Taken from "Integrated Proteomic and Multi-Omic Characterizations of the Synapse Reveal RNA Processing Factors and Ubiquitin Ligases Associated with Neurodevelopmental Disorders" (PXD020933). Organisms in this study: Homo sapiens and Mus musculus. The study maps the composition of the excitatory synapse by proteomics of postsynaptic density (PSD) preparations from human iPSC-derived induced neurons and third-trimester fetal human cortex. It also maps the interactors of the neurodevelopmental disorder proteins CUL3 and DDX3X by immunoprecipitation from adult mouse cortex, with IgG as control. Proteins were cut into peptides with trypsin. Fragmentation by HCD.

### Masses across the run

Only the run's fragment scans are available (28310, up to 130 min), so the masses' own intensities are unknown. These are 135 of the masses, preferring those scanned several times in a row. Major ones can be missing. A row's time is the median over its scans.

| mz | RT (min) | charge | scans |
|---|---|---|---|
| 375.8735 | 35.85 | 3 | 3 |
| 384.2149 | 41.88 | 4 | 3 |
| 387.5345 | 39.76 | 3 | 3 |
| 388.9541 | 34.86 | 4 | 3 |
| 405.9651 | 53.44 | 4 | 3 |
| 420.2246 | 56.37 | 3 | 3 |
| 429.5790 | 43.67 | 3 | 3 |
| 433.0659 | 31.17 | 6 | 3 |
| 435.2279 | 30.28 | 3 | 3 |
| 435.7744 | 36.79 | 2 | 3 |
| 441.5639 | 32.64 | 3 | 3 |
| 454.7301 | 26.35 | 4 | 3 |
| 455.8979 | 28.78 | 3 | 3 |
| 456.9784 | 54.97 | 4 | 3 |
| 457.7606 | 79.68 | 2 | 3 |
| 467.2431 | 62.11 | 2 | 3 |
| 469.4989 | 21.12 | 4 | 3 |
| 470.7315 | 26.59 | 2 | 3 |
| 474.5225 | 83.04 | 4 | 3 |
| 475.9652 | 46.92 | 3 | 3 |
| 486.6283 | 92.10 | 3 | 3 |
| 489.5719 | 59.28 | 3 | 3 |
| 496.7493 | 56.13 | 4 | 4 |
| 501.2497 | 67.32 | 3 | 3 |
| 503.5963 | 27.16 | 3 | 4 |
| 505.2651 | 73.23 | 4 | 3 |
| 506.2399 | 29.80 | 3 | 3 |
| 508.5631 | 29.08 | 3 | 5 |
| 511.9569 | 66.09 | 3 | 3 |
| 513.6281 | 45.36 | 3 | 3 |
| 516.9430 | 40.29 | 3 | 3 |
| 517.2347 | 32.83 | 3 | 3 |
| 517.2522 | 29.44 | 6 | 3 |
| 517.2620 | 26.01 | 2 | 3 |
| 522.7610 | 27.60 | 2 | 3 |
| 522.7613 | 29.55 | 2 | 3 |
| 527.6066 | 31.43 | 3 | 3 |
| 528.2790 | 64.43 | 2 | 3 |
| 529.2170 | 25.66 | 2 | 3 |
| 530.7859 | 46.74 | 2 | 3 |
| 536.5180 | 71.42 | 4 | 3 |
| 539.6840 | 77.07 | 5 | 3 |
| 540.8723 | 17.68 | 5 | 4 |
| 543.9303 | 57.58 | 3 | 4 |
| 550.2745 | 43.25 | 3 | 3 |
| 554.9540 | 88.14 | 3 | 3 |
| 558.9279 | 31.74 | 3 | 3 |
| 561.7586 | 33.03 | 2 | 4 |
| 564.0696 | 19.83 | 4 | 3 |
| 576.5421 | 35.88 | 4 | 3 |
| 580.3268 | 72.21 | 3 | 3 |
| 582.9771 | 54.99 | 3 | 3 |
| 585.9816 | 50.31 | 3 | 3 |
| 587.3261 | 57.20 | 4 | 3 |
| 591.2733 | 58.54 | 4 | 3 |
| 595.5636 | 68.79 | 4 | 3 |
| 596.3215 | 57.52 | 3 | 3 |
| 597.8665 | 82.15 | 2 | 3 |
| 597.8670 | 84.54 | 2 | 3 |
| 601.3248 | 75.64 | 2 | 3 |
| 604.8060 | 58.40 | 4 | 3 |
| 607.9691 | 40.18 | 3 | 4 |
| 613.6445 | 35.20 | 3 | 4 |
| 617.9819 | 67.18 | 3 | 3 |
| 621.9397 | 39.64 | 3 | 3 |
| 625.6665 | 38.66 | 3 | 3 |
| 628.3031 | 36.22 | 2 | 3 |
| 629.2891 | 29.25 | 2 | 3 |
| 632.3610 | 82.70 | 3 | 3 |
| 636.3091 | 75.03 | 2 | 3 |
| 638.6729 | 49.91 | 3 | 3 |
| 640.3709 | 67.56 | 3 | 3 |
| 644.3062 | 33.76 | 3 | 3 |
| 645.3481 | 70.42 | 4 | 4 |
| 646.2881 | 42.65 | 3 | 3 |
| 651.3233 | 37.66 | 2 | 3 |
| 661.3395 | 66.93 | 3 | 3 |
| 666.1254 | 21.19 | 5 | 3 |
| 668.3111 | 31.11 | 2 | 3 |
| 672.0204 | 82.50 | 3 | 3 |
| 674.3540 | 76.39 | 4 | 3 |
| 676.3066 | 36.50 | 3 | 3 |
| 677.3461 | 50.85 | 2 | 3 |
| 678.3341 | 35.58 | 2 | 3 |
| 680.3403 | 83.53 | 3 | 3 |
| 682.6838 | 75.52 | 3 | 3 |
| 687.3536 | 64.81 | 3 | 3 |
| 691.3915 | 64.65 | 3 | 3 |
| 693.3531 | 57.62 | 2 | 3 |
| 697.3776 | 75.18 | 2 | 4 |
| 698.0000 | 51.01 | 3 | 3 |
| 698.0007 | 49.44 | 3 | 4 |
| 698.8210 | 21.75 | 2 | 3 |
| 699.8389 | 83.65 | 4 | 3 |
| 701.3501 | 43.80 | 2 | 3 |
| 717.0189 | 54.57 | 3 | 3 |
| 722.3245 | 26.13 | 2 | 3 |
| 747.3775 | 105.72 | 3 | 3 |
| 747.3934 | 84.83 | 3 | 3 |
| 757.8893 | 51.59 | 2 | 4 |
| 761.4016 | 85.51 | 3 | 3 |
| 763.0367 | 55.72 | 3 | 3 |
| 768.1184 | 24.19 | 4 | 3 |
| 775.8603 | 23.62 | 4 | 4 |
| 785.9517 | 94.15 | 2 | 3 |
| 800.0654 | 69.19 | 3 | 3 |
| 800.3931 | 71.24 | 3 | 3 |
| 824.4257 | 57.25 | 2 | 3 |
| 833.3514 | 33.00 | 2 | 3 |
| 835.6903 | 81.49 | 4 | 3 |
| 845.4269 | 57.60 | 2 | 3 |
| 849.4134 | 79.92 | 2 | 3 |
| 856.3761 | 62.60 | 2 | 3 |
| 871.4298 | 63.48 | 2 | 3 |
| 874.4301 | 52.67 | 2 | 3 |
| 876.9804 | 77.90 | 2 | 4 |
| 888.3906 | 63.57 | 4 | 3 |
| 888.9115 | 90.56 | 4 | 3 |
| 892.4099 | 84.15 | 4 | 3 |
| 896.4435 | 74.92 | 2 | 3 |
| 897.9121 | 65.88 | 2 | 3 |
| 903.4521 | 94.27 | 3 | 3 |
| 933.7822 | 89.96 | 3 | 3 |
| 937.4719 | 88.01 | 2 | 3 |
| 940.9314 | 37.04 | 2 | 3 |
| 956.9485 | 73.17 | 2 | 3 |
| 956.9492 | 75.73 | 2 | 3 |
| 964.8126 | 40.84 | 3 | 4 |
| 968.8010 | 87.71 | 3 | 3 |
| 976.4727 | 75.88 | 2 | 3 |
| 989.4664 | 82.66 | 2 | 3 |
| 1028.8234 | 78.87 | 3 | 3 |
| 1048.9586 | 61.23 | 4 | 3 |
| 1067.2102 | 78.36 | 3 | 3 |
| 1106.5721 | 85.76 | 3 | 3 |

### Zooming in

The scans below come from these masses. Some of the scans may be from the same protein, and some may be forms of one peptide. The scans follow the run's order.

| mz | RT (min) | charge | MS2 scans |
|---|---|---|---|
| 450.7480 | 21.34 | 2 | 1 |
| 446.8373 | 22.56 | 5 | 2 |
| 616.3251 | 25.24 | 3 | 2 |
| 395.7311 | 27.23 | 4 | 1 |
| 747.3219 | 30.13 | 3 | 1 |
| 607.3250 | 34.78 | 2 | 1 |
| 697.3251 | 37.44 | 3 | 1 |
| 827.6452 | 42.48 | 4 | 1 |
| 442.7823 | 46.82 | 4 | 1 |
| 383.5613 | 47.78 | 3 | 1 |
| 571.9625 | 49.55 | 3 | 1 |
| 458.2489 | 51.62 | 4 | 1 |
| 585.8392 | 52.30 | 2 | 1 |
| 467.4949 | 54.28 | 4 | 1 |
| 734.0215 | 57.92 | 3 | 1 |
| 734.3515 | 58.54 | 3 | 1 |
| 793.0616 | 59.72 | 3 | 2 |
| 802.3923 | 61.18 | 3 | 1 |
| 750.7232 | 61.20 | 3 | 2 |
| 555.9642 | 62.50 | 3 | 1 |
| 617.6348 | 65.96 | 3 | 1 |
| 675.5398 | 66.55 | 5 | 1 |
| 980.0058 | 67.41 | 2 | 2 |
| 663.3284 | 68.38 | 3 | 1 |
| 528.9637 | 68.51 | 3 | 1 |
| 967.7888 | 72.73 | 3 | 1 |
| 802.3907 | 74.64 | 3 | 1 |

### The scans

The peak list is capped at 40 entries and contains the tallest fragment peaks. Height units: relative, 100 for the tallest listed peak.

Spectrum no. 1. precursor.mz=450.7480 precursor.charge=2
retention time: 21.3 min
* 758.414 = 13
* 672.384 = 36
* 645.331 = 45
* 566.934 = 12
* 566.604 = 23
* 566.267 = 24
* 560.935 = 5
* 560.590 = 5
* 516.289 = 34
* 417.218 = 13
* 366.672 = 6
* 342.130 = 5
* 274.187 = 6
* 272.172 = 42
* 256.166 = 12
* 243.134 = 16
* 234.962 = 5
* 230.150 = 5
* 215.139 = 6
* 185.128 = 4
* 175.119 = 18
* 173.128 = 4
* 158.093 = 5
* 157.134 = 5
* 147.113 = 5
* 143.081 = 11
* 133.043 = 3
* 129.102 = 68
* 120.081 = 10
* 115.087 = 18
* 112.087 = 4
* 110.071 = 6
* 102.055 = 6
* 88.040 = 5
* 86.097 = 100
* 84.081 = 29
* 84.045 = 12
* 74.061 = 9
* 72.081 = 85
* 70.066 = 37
Assigned peaks: 175.119 [y1 +R]; 417.218 [y4 +NAG]; 516.289 [y5 +V]; 645.331 [y6 +E]; 758.414 [y7 +I]; 143.081 [b2 +AA]; 256.166 [b3 +I]; 158.093 [y1-NH3]; 115.087 [a2]; 157.134 [int. AI-CO]; 185.128 [int. AI]; 215.139 [int. IE-CO]; 243.134 [int. IE]; 72.081 [imm(V)]; 84.045 [imm(E-H2O)]; 86.097 [imm(L/I)]; 102.055 [imm(E)]; 112.087 [imm(R-NH3)]
Peptide: AAIEVNAGR (confident, 99%)
Source protein: Isoform 2 of Actin filament-associated protein 1 (AFAP1, Q8N556-2) (or a close relative)

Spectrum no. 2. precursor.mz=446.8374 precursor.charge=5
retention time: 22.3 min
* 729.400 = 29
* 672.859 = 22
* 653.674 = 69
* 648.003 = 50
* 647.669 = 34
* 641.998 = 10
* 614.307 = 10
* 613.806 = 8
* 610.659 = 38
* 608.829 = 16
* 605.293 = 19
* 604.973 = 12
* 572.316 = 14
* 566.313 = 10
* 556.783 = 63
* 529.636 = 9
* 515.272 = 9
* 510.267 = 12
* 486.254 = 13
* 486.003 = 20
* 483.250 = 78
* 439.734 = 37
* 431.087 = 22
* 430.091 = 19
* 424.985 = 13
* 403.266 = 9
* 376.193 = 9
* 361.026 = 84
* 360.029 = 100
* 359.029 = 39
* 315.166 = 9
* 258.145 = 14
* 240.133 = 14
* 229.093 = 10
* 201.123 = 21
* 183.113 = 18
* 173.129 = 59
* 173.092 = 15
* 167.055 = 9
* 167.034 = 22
Assigned peaks: 566.313 [y9^2]; 258.145 [b2 +KE]; 486.254 [b4 +LD]; 610.659 [b16^3]; 240.133 [b2-H2O]
Peptide: KELDESVLGQTGPYRRPER (possible, 60%); alternatively something else (possible, 40%)
Source protein: Mitochondrial import inner membrane translocase subunit TIM44 (Timm44, O35857, Mus musculus), if the peptide is right

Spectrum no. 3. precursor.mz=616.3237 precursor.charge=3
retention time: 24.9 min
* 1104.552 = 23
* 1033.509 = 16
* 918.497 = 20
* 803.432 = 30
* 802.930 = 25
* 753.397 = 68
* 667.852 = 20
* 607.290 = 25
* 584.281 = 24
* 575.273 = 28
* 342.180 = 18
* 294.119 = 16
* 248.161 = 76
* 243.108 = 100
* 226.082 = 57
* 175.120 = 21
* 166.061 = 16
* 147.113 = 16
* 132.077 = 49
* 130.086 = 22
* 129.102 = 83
Assigned peaks: 147.113 [y1 +K]; 248.161 [y2 +T]; 918.497 [y9]; 1033.509 [y10 +D]; 1104.552 [y11 +A]; 753.397 [y15^2]; 802.930 [y16^2 +V]; 243.108 [b2 +NQ]; 342.180 [b3 +V]; 129.102 [y1-H2O]; 130.086 [y1-NH3]; 226.082 [b2-NH3]; 803.432 [y16^2 M+1]
Peptide: NQVTATKADGGTQVIDTK (probable, 90%)
Source protein: Dihydrolipoyl dehydrogenase, mitochondrial (DLD, P09622)

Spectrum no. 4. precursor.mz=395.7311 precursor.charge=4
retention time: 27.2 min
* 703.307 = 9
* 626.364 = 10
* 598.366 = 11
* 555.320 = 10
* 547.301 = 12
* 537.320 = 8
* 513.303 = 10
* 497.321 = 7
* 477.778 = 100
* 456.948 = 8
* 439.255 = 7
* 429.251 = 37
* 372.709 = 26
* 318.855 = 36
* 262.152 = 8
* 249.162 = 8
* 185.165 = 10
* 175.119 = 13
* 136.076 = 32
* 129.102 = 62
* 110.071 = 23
Assigned peaks: 175.119 [y1 +R]; 372.709 [y7^2]; 429.251 [y8^2 +L]; 477.778 [y9^2 +P]; 318.855 [y9^3]; 555.320 [b5]; 626.364 [b6 +A]; 537.320 [b5-H2O]; 598.366 [a6]
Peptide: RPTLSAPLARPTSGR (probable, 90%)
Source protein: Dynamin-3 (DNM3, Q9UQ16)

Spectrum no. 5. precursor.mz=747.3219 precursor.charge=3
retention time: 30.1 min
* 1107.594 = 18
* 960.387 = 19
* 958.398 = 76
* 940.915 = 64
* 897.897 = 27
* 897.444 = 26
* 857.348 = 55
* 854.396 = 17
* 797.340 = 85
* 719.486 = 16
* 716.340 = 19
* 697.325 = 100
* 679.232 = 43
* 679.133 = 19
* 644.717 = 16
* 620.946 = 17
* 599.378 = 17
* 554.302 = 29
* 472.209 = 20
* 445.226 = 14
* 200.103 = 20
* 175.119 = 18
Assigned peaks: 175.119 [y1 +R]; 472.209 [y3 +C[Carbamidomethyl]H]; 697.325 [y5 +PQ]; 857.348 [y6 +C[Carbamidomethyl]]; 958.398 [y7 +T]; 797.340 [y14^2]; 940.915 [y17^2 +SSL]; 200.103 [b3 +GAA]
Peptide: GAAC[Carbamidomethyl]SSLSSSSSSITC[Carbamidomethyl]PQC[Carbamidomethyl]HR (probable, 90%)
Source protein: Tripartite motif-containing protein 67 (TRIM67, Q6ZTA4)

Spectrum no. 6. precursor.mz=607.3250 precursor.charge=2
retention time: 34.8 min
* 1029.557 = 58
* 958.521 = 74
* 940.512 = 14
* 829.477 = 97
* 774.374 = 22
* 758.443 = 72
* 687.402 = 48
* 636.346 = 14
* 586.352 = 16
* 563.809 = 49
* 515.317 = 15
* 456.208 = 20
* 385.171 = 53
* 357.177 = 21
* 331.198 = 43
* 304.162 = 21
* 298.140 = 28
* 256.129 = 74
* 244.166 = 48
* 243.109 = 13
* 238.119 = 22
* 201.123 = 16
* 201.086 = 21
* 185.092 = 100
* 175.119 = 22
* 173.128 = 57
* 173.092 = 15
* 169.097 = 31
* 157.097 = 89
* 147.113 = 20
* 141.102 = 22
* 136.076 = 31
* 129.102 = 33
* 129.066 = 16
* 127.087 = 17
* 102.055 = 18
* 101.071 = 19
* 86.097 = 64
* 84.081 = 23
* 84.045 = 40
Assigned peaks: 147.113 [y1 +K]; 758.443 [y7]; 829.477 [y8 +A]; 958.521 [y9 +E]; 1029.557 [y10 +A]; 563.809 [y11^2 +P]; 185.092 [b2 +SP]; 256.129 [b3 +A]; 385.171 [b4 +E]; 456.208 [b5 +A]; 129.102 [y1-H2O]; 940.512 [y9-H2O]; 238.119 [b3-H2O]; 157.097 [a2]; 357.177 [a4]; 141.102 [int. PA-CO]; 169.097 [int. PA]; 173.092 [int. AE-CO]; 201.086 [int. AE]; 298.140 [int. PAE]; 84.045 [imm(E-H2O)]; 84.081 [imm(K-NH3)]; 102.055 [imm(E)]
Peptide: SPAEAKSPAEVK (confident, 98%)
Source protein: Neurofilament heavy polypeptide (Nefh, P19246, Mus musculus)

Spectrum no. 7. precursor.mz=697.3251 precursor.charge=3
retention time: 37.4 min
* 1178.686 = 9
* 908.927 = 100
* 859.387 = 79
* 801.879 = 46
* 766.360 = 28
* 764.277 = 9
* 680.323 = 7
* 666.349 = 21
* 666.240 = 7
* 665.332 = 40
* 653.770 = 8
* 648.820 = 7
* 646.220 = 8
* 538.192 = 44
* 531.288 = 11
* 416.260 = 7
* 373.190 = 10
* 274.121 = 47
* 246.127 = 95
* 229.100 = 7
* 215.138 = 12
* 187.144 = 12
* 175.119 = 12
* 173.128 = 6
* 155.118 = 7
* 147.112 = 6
Assigned peaks: 175.119 [y1 +R]; 416.260 [y3 +LQ]; 531.288 [y4 +D]; 665.332 [y12^2]; 766.360 [y14^2 +SD]; 801.879 [y15^2 +A]; 859.387 [y16^2 +D]; 908.927 [y17^2 +V]; 274.121 [b2 +C[Carbamidomethyl]L]; 373.190 [b3 +V]; 246.127 [a2]
Peptide: C[Carbamidomethyl]LVDASDTSQGRGPDDLQR (probable, 90%)
Source protein: NAD(+) hydrolase SARM1 (SARM1, Q6SZW1)

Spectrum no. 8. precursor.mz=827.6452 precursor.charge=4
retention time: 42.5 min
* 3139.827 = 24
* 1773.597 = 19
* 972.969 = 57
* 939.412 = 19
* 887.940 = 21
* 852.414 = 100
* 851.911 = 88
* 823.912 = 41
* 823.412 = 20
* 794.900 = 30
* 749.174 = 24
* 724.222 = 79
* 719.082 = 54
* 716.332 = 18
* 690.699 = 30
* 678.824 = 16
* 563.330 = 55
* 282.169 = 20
Assigned peaks: 563.330 [y5]; 282.169 [y5^2]; 794.900 [y16^2]; 823.412 [y17^2 +G]; 851.911 [y18^2 +G]; 972.969 [y22^2]; 823.912 [y17^2 M+1]; 852.414 [y18^2 M+1]
Peptide: LGEPPPLGEGGGGGGEGGGAGGGSGEREGGAPQPPPPR picked at isotope +2 (possible, 60%); alternatively something else (possible, 40%)
Source protein: Microtubule cross-linking factor 3 (MTCL3, Q5TF21), if the peptide is right

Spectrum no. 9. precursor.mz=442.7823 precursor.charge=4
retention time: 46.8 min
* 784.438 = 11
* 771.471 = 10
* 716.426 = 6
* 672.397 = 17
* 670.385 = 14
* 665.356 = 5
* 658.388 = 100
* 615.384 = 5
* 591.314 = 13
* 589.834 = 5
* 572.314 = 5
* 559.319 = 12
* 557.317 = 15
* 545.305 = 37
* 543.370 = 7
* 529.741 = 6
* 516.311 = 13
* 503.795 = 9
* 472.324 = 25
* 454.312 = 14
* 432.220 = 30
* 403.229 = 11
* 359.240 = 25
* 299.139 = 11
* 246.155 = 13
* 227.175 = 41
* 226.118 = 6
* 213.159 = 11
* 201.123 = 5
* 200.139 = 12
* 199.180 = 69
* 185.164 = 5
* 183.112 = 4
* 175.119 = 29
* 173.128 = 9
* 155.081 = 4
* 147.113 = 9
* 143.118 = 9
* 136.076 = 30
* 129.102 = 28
Assigned peaks: 175.119 [y1 +R]; 543.370 [y4 +LRV]; 658.388 [y10^2]; 771.471 [y12^2 +LL]; 227.175 [b2 +IL]; 199.180 [a2]
Peptide: ILLLC[Carbamidomethyl]LC[Carbamidomethyl]LILLRVR (probable, 90%)
Source protein: Sialic acid-binding Ig-like lectin 16 (SIGLEC16, A6NMB1)

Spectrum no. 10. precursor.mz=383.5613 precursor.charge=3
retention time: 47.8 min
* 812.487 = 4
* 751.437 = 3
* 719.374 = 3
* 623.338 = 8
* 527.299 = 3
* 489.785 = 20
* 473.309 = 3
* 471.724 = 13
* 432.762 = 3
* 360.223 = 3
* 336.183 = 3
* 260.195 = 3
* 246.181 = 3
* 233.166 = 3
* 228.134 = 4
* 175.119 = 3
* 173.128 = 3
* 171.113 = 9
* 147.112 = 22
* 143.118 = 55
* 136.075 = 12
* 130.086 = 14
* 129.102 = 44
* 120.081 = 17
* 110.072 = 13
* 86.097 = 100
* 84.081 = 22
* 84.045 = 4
Assigned peaks: 147.112 [y1 +K]; 260.195 [y2 +L]; 623.338 [y5 +SEF]; 751.437 [y6 +K]; 432.762 [y7^2 +L]; 489.785 [y9^2 +GG]; 171.113 [b2 +GL]; 228.134 [b3 +G]; 129.102 [y1-H2O]; 130.086 [y1-NH3]; 143.118 [a2]; 84.045 [imm(E-H2O)]; 84.081 [imm(K-NH3)]; 86.097 [imm(L/I)]; 120.081 [imm(F)]
Peptide: GLGGLKSEFLK (confident, 99%)
Source protein: Rho GTPase-activating protein 23 (ARHGAP23, Q9P227)

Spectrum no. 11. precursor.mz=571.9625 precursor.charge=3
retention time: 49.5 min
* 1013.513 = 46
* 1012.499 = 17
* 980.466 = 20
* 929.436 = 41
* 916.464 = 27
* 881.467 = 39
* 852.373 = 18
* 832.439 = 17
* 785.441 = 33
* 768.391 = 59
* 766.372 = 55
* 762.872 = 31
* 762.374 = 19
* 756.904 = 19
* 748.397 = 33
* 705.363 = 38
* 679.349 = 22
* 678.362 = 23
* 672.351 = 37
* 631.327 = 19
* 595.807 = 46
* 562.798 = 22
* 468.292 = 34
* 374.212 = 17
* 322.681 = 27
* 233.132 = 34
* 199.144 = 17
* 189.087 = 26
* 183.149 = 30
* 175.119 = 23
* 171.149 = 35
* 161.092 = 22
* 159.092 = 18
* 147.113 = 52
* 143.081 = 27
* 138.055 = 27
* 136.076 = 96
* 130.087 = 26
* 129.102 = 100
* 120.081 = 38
Assigned peaks: 147.113 [y1 +K]; 766.372 [y6]; 929.436 [y7 +Y]; 748.397 [y12^2]; 672.351 [b6]; 785.441 [b7 +L]; 129.102 [y1-H2O]; 130.087 [y1-NH3]; 136.076 [imm(Y)]; 159.092 [imm(W)]
Peptide: AM[Oxidation]SRPILYSNW[Dioxidation]LSK (unlikely, 35%); alternatively something else (likely, 65%)
Source protein: Cytoplasmic dynein 1 heavy chain 1 (DYNC1H1, Q14204), if the peptide is right

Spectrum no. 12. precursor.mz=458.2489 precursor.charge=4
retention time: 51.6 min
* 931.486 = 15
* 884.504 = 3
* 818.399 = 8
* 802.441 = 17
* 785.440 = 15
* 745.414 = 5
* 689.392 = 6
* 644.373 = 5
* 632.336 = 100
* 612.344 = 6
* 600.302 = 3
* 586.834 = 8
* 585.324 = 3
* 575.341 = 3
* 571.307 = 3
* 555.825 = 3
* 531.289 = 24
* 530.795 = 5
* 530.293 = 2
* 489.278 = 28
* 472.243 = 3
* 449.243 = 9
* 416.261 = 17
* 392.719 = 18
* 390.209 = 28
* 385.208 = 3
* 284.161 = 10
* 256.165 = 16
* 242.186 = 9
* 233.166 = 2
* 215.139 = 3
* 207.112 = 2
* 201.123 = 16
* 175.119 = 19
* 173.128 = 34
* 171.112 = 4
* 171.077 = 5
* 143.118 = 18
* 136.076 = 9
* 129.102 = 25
Assigned peaks: 175.119 [y1 +R]; 416.261 [y3 +LQ]; 632.336 [y5 +SE]; 745.414 [y6 +I]; 802.441 [y7 +G]; 472.243 [b12^3]; 392.719 [y7-H2O^2]; 136.076 [imm(Y)]
Peptide: KVVC[Carbamidomethyl]YHQLGISELQR (probable, 90%)
Source protein: RIKEN cDNA 4930453H23 gene (4930453H23Rik, A0ABJ3HP08, Mus musculus)
Further peaks fit a co-eluting peptide: SILKIDDVVNTR [z=3] - 201.123 [b2]; 390.209 [y3]; 489.278 [y4]; 785.440 [b7]; 818.399 [y7]; 884.504 [b8]; 931.486 [y8]

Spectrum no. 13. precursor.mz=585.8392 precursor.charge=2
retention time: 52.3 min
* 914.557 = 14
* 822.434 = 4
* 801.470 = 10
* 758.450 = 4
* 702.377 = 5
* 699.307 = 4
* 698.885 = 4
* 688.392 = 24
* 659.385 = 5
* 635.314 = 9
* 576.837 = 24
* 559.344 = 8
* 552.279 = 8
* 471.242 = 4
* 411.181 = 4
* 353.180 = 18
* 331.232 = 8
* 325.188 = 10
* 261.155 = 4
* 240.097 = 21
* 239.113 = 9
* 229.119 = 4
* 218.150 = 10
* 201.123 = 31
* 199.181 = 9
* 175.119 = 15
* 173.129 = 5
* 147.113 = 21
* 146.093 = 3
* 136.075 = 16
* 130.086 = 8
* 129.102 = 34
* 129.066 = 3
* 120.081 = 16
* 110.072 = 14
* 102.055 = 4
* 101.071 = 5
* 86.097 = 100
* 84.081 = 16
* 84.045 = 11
Assigned peaks: 147.113 [y1 +K]; 218.150 [y2 +A]; 331.232 [y3 +I]; 559.344 [y5 +VE]; 688.392 [y6 +E]; 801.470 [y7 +I]; 914.557 [y8 +L]; 129.102 [y1-H2O]; 130.086 [y1-NH3]; 201.123 [y2-NH3]; 239.113 [b2-H2O]; 240.097 [b2-NH3]; 353.180 [b3-NH3]; 822.434 [b7-H2O]; 101.071 [a1]; 576.837 [parent-H2O^2]; 229.119 [int. EV]; 471.242 [int. IEVE]; 84.045 [imm(E-H2O)]; 84.081 [imm(K-NH3)]; 86.097 [imm(L/I)]; 102.055 [imm(E)]
Peptide: QQLIEVEIAK (confident, 99%)
Source protein: Microtubule cross-linking factor 3 (MTCL3, Q5TF21)

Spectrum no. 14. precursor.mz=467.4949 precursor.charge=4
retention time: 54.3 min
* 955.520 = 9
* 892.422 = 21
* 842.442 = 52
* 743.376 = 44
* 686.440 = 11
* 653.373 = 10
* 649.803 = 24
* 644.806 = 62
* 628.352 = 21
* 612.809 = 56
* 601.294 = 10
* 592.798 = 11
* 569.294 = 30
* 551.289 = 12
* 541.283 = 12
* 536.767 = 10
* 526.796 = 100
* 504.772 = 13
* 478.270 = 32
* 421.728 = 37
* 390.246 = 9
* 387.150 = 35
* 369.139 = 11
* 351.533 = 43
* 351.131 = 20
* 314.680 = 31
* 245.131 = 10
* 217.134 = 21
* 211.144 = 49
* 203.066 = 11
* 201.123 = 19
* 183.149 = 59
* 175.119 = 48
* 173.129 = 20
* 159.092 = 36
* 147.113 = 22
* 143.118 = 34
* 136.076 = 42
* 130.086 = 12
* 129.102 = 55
Assigned peaks: 175.119 [y1 +R]; 390.246 [y3 +SK]; 628.352 [y5 +TH]; 314.680 [y5^2]; 743.376 [y6 +D]; 842.442 [y7 +V]; 421.728 [y7^2]; 478.270 [y8^2 +L]; 526.796 [y9^2 +P]; 351.533 [y9^3]; 387.150 [b3 +[Acetyl]-ETN]; 369.139 [b3-H2O]; 173.129 [int. SL-CO]; 183.149 [int. LP-CO]; 201.123 [int. SL]; 203.066 [int. DS]; 211.144 [int. LP]
Peptide: [Acetyl]-ETNLDSLPLVDTHSKR (probable, 90%)
Source protein: Vimentin (VIM, P08670)

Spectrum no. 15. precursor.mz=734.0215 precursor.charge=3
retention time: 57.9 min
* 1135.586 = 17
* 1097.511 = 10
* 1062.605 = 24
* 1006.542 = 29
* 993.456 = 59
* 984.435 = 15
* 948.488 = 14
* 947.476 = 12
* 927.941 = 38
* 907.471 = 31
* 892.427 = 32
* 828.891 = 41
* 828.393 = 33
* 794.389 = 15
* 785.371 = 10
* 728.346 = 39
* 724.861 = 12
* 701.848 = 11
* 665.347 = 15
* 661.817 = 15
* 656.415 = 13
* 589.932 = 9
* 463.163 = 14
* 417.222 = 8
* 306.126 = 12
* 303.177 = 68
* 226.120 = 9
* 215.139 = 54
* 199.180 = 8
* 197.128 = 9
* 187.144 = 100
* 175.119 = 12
Assigned peaks: 175.119 [y1 +R]; 303.177 [y2 +Q]; 828.393 [y14^2]; 892.427 [y15^2 +Q]; 927.941 [y16^2 +A]; 993.456 [y17^2 +M]; 215.139 [b2 +TL]; 417.222 [b4 +MA]; 197.128 [b2-H2O]; 947.476 [b9-H2O]; 187.144 [a2]; 828.891 [y14^2 M+1]
Peptide: TLMAQSIYGGRVDNEFDQR (probable, 90%)
Source protein: Cytoplasmic dynein 1 heavy chain 1 (DYNC1H1, Q14204)
Further peaks fit a co-eluting peptide: M[Oxidation]WEVLESTTQTK [z=2] - 463.163 [b3]; 665.347 [y6]; 794.389 [y7]; 907.471 [y8]; 1006.542 [y9]; 1135.586 [y10]

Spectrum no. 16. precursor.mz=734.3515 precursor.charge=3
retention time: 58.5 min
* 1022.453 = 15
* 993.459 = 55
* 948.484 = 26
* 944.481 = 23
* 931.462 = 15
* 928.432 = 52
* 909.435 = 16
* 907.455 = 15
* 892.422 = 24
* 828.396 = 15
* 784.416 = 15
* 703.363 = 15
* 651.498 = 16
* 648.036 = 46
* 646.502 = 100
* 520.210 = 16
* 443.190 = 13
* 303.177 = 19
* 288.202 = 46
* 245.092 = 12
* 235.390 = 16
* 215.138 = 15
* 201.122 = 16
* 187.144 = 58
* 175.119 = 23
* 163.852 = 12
Assigned peaks: 175.119 [y1 +R]; 303.177 [y2 +Q]; 1022.453 [y8]; 828.396 [y14^2]; 892.422 [y15^2 +Q]; 993.459 [y17^2 +MA]; 215.138 [b2 +TL]; 187.144 [a2]
Peptide: TLMAQSIYGGRVDNEFDQR picked at isotope +1 (probable, 90%)
Source protein: Cytoplasmic dynein 1 heavy chain 1 (DYNC1H1, Q14204)

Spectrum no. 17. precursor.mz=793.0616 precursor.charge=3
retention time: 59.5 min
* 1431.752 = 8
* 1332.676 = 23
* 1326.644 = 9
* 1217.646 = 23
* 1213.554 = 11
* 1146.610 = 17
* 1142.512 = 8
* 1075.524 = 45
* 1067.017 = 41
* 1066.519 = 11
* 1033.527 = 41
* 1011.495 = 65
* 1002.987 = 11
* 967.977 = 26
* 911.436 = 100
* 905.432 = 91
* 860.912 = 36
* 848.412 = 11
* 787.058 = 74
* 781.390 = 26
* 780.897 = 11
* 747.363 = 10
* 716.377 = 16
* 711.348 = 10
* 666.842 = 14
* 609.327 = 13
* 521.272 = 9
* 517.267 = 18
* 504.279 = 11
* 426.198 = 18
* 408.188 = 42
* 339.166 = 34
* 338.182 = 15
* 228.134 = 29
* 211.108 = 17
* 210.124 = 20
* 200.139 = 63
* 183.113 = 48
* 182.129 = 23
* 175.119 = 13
Assigned peaks: 175.119 [y1 +R]; 504.279 [y4 +SLE]; 747.363 [y6 +NE]; 848.412 [y7 +T]; 905.432 [y8 +G]; 1033.527 [y9 +K]; 517.267 [y9^2]; 1146.610 [y10 +L]; 1217.646 [y11 +A]; 609.327 [y11^2]; 1332.676 [y12 +D]; 666.842 [y12^2]; 1431.752 [y13 +V]; 716.377 [y13^2]; 780.897 [y14^2 +E]; 860.912 [y15^2 +C[Carbamidomethyl]]; 911.436 [y16^2 +T]; 967.977 [y17^2 +L]; 1011.495 [y18^2 +S]; 1075.524 [y19^2 +Q]; 228.134 [b2 +QV]; 1002.987 [y18-NH3^2]; 1066.519 [y19-H2O^2]; 1067.017 [y19-NH3^2]; 210.124 [b2-H2O]; 211.108 [b2-NH3]; 338.182 [b3-H2O]; 339.166 [b3-NH3]; 426.198 [b4-NH3]; 1142.512 [b10-H2O]; 1213.554 [b11-H2O]; 1326.644 [b12-H2O]; 200.139 [a2]; 787.058 [parent-H2O^3]
Peptide: QVQSLTC[Carbamidomethyl]EVDALKGTNESLER (confident, 99%)
Source protein: Vimentin (VIM, P08670)

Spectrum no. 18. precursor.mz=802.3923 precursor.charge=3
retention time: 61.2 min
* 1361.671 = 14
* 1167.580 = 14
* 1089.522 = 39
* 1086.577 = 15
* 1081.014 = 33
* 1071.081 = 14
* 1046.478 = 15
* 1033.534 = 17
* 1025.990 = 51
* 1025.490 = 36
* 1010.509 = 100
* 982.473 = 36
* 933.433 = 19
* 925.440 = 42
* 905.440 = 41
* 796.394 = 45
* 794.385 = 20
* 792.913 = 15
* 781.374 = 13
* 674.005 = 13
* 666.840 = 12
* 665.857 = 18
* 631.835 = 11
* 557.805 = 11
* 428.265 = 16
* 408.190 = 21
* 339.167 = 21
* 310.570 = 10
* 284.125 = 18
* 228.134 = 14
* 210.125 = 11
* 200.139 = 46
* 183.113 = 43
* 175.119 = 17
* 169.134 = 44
Assigned peaks: 175.119 [y1 +R]; 905.440 [y8]; 1033.534 [y9 +K]; 666.840 [y12^2 +DAL]; 925.440 [y16^2]; 1025.490 [y18^2 +SL]; 1089.522 [y19^2 +Q]; 228.134 [b2 +QV]; 1081.014 [y19-NH3^2]; 210.125 [b2-H2O]; 339.167 [b3-NH3]; 200.139 [a2]; 796.394 [parent-H2O^3]; 1025.990 [y18^2 M+1]
Peptide: QVQSLT[Formyl]C[Carbamidomethyl]EVDALKGTNESLER (unlikely, 35%); alternatively something else (likely, 65%)
Source protein: Vimentin (VIM, P08670), if the peptide is right

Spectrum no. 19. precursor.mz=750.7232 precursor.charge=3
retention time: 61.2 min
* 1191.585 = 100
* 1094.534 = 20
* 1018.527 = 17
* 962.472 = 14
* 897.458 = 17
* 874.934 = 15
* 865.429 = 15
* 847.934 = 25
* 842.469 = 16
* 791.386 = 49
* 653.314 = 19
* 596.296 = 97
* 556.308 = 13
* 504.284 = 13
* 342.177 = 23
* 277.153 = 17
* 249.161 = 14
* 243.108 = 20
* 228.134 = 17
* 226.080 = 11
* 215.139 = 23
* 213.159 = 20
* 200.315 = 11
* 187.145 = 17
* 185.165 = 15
Assigned peaks: 1094.534 [y8]; 1191.585 [y9 +P]; 596.296 [y9^2]; 653.314 [y10^2 +N]; 791.386 [y12^2 +YL]; 847.934 [y13^2 +I]; 897.458 [y14^2 +V]; 1018.527 [y16^2 +NQ]; 215.139 [b2 +IT]; 556.308 [b5 +NQV]; 187.145 [a2]; 185.165 [int. VI-CO]; 213.159 [int. VI]; 228.134 [int. QV]; 243.108 [int. NQ]; 249.161 [int. IY-CO]; 277.153 [int. IY]; 342.177 [int. NQV]; 504.284 [int. QVIY]
Peptide: ITNQVIYLNPPIEEC[Carbamidomethyl]RYK (probable, 90%)
Source protein: Cytoplasmic dynein 1 heavy chain 1 (DYNC1H1, Q14204)

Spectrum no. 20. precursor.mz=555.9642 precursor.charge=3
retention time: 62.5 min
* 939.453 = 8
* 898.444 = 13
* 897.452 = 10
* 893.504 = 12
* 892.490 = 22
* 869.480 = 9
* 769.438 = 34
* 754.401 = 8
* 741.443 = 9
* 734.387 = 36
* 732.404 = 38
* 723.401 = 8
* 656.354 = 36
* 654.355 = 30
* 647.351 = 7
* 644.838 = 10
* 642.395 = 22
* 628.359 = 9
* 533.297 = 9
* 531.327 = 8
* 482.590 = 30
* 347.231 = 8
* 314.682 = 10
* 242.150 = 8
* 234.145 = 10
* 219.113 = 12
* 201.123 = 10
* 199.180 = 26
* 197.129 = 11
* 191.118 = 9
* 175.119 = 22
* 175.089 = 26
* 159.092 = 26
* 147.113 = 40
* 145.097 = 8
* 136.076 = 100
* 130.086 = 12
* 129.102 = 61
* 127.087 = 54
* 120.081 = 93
Assigned peaks: 147.113 [y1 +K]; 234.145 [y2 +S]; 347.231 [y3 +L]; 647.351 [y5 +NW]; 734.387 [y6 +S]; 897.452 [y7 +Y]; 732.404 [y12^2]; 656.354 [b6]; 769.438 [b7 +L]; 129.102 [y1-H2O]; 130.086 [y1-NH3]; 723.401 [y12-H2O^2]; 175.089 [a2]; 628.359 [a6]; 741.443 [a7]; 201.123 [int. LS]; 136.076 [imm(Y)]; 159.092 [imm(W)]
Peptide: AMSRPILYSNWLSK (confident, 99%)
Source protein: Cytoplasmic dynein 1 heavy chain 1 (DYNC1H1, Q14204)

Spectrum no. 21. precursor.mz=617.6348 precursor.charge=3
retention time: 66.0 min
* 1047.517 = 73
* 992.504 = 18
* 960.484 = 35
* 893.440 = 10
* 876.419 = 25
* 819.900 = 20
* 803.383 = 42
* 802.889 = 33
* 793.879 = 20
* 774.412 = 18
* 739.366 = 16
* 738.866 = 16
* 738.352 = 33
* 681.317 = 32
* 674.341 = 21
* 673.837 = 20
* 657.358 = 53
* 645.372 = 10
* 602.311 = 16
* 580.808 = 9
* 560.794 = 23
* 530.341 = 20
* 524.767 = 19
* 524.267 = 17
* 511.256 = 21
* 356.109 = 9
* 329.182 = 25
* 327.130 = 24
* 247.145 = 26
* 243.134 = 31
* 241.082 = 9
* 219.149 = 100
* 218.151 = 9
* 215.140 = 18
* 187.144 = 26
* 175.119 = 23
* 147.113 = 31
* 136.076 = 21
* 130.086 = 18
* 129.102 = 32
Assigned peaks: 175.119 [y1 +R]; 530.341 [y4 +KLN]; 645.372 [y5 +D]; 774.412 [y6 +E]; 960.484 [y7 +W]; 1047.517 [y8 +S]; 524.267 [y8^2]; 580.808 [y9^2 +L]; 673.837 [y11^2 +DA]; 738.352 [y12^2 +E]; 802.889 [y13^2 +E]; 876.419 [y14^2 +F]; 247.145 [b2 +VF]; 793.879 [y13-H2O^2]; 219.149 [a2]; 524.767 [y8^2 M+1]; 674.341 [y11^2 M+1]
Peptide: VFEEDALSWEDKLNR (confident, 99%)
Source protein: Cytoplasmic dynein 1 heavy chain 1 (DYNC1H1, Q14204)

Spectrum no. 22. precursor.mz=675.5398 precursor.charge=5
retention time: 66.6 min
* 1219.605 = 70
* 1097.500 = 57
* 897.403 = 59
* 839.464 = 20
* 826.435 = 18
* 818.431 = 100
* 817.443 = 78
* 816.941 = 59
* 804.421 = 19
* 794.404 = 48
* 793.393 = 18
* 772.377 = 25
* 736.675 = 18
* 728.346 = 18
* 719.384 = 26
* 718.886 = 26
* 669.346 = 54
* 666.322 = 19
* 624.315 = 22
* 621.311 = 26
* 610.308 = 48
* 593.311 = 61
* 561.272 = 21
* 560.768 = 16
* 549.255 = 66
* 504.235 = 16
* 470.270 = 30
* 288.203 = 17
Assigned peaks: 593.311 [y5]; 818.431 [y7 +PQ]; 669.346 [y11^2]; 718.886 [y12^2 +V]; 816.941 [y14^2 +PV]; 504.235 [b8^2]; 560.768 [b9^2 +I]; 1219.605 [b10 +V]; 610.308 [b10^2]; 561.272 [b9^2 M+1]; 719.384 [y12^2 M+1]; 817.443 [y14^2 M+1]
Peptide: M[Oxidation]DLEKPNYIVPDYM[Oxidation]PVVYDKLPQPPSHR (probable, 90%)
Source protein: Cytoplasmic dynein 1 heavy chain 1 (DYNC1H1, Q14204)

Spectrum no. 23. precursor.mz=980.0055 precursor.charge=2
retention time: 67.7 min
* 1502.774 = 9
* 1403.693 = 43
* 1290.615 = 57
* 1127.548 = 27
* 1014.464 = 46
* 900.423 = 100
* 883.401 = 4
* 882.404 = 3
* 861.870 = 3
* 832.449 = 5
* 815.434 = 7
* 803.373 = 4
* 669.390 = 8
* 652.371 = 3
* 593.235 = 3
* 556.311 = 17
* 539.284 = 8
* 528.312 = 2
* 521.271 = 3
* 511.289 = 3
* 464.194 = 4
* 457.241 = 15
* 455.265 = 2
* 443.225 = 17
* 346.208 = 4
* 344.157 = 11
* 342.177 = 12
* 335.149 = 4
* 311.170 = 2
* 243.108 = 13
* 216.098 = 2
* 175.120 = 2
Against scan 19, this peptide measures about 291.15 Da lighter. Shared peaks include scan 19's b5. Shifted by that mass: scan 19's y8 to 803.373 (y6 here), y9 to 900.423 (y7 here).
Assigned peaks: 175.120 [y1 +R]; 335.149 [y2 +C[Carbamidomethyl]]; 464.194 [y3 +E]; 593.235 [y4 +E]; 803.373 [y6 +PI]; 900.423 [y7 +P]; 1014.464 [y8 +N]; 1127.548 [y9 +L]; 1290.615 [y10 +Y]; 1403.693 [y11 +I]; 1502.774 [y12 +V]; 457.241 [b4]; 556.311 [b5 +V]; 669.390 [b6 +I]; 832.449 [b7 +Y]; 882.404 [y7-H2O]; 883.401 [y7-NH3]; 311.170 [b3-H2O]; 539.284 [b5-NH3]; 652.371 [b6-NH3]; 815.434 [b7-NH3]; 528.312 [a5]; 216.098 [int. TN]; 243.108 [int. NQ]; 342.177 [int. NQV]; 344.157 [int. TNQ]; 443.225 [int. TNQV]; 455.265 [int. NQVI]
Peptide: ITNQVIYLNPPIEEC[Carbamidomethyl]R (confident, 99%)
Source protein: Cytoplasmic dynein 1 heavy chain 1 (DYNC1H1, Q14204)

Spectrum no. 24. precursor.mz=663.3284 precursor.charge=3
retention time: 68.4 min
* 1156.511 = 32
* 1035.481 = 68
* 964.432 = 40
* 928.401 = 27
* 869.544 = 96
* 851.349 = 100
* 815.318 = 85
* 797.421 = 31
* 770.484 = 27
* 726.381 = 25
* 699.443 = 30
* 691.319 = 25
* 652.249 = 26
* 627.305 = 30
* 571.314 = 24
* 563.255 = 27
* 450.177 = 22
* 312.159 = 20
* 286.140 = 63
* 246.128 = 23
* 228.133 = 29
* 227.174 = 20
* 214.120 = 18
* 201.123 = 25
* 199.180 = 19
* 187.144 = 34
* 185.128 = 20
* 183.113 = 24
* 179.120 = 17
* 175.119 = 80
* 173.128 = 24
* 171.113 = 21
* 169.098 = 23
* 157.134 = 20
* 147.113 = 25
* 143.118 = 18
Assigned peaks: 175.119 [y1 +R]; 450.177 [y3 +C[Carbamidomethyl]D]; 563.255 [y4 +L]; 691.319 [y5 +Q]; 851.349 [y6 +C[Carbamidomethyl]]; 964.432 [y7 +I]; 1035.481 [y8 +A]; 228.133 [b3 +GAV]; 214.120 [int. AAA]
Peptide: GAVPGTSAAAAVAIC[Carbamidomethyl]QLC[Carbamidomethyl]DR (probable, 90%)
Source protein: Tripartite motif-containing protein 67 (TRIM67, Q6ZTA4)

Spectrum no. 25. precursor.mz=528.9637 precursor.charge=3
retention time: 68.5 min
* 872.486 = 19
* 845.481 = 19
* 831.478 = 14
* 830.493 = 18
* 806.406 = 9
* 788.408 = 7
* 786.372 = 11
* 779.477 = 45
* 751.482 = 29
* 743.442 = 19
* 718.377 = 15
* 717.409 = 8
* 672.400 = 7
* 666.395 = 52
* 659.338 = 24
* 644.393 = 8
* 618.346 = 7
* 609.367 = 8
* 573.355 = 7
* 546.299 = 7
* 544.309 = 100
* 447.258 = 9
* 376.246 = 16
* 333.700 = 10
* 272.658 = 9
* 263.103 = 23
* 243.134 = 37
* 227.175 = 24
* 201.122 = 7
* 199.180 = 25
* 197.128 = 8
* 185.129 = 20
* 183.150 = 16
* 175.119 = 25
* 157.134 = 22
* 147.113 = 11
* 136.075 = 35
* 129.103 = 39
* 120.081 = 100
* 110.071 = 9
Assigned peaks: 147.113 [y1 +K]; 447.258 [y4 +SNV]; 544.309 [y5 +P]; 272.658 [y5^2]; 659.338 [y6 +D]; 806.406 [y7 +F]; 609.367 [b5]; 666.395 [b6 +G]; 333.700 [b6^2]; 779.477 [b7 +L]; 129.103 [y1-H2O]; 751.482 [a7]; 263.103 [int. FD]; 120.081 [imm(F)]
Peptide: LRIPEGLFDPSNVK (confident, 99%)
Source protein: Actin-like protein 6B (ACTL6B, O94805)

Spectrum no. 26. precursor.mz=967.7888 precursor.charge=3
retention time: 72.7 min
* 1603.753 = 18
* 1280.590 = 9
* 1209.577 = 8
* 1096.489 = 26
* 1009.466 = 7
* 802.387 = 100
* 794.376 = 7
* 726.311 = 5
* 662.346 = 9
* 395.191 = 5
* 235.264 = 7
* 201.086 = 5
Assigned peaks: 662.346 [y6]; 1009.466 [y9 +SEM]; 1096.489 [y10 +S]; 1209.577 [y11 +L]; 1280.590 [y12 +A]; 1603.753 [y15 +PPE]; 802.387 [y15^2]; 201.086 [b2 +AE]; 726.311 [b9-H2O]; 395.191 [int. APPE]
Peptide: AEAEAGAGSPTSTPAPPEALSSEMSELSAR (possible, 60%); alternatively something else (possible, 40%)
Source protein: Calmodulin-regulated spectrin-associated protein 3 (CAMSAP3, Q9P1Y5), if the peptide is right

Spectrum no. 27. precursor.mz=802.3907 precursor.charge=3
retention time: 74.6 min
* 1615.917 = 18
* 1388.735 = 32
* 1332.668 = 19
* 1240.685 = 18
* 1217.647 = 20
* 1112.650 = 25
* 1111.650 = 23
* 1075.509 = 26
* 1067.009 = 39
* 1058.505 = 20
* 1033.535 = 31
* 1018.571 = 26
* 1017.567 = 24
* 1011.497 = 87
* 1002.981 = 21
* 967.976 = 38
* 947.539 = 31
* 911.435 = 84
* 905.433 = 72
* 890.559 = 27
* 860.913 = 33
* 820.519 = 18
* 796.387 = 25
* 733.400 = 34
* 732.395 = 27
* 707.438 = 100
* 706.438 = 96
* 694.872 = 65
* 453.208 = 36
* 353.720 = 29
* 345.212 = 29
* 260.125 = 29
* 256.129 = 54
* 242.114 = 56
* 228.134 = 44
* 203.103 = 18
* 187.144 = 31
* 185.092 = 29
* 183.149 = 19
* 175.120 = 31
Against scan 17, the neutral mass is about 27.99 Da heavier. Shared peaks include scan 17's y8, y9, y11, y12, y15^2, y16^2, y17^2 and y18^2. Shifted by that mass: scan 17's b2 to 256.129.
Assigned peaks: 175.120 [y1 +R]; 905.433 [y8]; 1033.535 [y9 +K]; 1217.647 [y11 +AL]; 1332.668 [y12 +D]; 860.913 [y15^2 +C[Carbamidomethyl]EV]; 911.435 [y16^2 +T]; 967.976 [y17^2 +L]; 1011.497 [y18^2 +S]; 256.129 [b2 +[Formyl]-QV]; 1002.981 [y18-NH3^2]; 1067.009 [y19-NH3^2]; 453.208 [b4-H2O]; 228.134 [a2]; 796.387 [parent-H2O^3]
Peptide: [Formyl]-QVQSLTC[Carbamidomethyl]EVDALKGTNESLER (likely, 80%); alternatively something else (unlikely, 20%)
Source protein: Vimentin (VIM, P08670), if the peptide is right

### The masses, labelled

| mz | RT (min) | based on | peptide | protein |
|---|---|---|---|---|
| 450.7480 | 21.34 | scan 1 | AAIEVNAGR | AFAP1 (or a close relative) |
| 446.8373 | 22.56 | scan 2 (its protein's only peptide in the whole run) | KELDESVLGQTGPYRRPER (uncertain) | Timm44, if the peptide is right (rests on one peptide) |
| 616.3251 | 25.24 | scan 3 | NQVTATKADGGTQVIDTK | DLD |
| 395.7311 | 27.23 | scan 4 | RPTLSAPLARPTSGR | DNM3 |
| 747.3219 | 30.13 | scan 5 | GAAC[Carbamidomethyl]SSLSSSSSSITC[Carbamidomethyl]PQC[Carbamidomethyl]HR | TRIM67 |
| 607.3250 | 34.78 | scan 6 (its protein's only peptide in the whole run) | SPAEAKSPAEVK | Nefh (rests on one peptide) |
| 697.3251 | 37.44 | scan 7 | C[Carbamidomethyl]LVDASDTSQGRGPDDLQR | SARM1 |
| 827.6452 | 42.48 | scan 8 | LGEPPPLGEGGGGGGEGGGAGGGSGEREGGAPQPPPPR picked at isotope +2 (uncertain) | MTCL3, if the peptide is right |
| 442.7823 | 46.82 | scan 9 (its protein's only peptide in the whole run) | ILLLC[Carbamidomethyl]LC[Carbamidomethyl]LILLRVR | SIGLEC16 (rests on one peptide) |
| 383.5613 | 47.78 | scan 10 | GLGGLKSEFLK | ARHGAP23 |
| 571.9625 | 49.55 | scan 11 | AM[Oxidation]SRPILYSNW[Dioxidation]LSK (only a guess) | DYNC1H1, if the peptide is right |
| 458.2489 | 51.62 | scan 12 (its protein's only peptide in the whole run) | KVVC[Carbamidomethyl]YHQLGISELQR | RIKEN cDNA 4930453H23 gene (A0ABJ3HP08) (rests on one peptide) |
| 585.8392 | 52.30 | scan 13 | QQLIEVEIAK | MTCL3 |
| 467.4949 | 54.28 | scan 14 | [Acetyl]-ETNLDSLPLVDTHSKR | VIM |
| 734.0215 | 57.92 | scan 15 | TLMAQSIYGGRVDNEFDQR | DYNC1H1 |
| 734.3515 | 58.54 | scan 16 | TLMAQSIYGGRVDNEFDQR picked at isotope +1 | DYNC1H1 |
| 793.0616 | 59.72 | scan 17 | QVQSLTC[Carbamidomethyl]EVDALKGTNESLER | VIM |
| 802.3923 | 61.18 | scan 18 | QVQSLT[Formyl]C[Carbamidomethyl]EVDALKGTNESLER (only a guess) | VIM, if the peptide is right |
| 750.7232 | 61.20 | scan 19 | ITNQVIYLNPPIEEC[Carbamidomethyl]RYK | DYNC1H1 |
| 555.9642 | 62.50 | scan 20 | AMSRPILYSNWLSK | DYNC1H1 |
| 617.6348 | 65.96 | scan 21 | VFEEDALSWEDKLNR | DYNC1H1 |
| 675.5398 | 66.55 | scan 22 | M[Oxidation]DLEKPNYIVPDYM[Oxidation]PVVYDKLPQPPSHR | DYNC1H1 |
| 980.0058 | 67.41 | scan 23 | ITNQVIYLNPPIEEC[Carbamidomethyl]R | DYNC1H1 |
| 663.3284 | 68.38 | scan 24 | GAVPGTSAAAAVAIC[Carbamidomethyl]QLC[Carbamidomethyl]DR | TRIM67 |
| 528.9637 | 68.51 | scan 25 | LRIPEGLFDPSNVK | ACTL6B |
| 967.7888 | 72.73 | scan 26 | AEAEAGAGSPTSTPAPPEALSSEMSELSAR (uncertain) | CAMSAP3, if the peptide is right |
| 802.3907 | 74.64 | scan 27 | [Formyl]-QVQSLTC[Carbamidomethyl]EVDALKGTNESLER (uncertain) | VIM, if the peptide is right |

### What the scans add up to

- Scans 5 and 24: 2 peptides of Tripartite motif-containing protein 67 (TRIM67, Q6ZTA4). These scans cover residues 144-164 and 194-213 of its 783 residues.
- Scans 14 and 17: 2 peptides of Vimentin (VIM, P08670). These scans cover residues 322-342 and 425-440 of its 466 residues. Scans 18 and 27 may belong here too.
- Scans 15, 16, 19, 20, 21, 22 and 23: 6 peptides of Cytoplasmic dynein 1 heavy chain 1 (DYNC1H1, Q14204). These scans cover residues 964-981, 1515-1529, 2866-2879, 3113-3140 and 4245-4263 of its 4646 residues. Scan 11 may belong here too.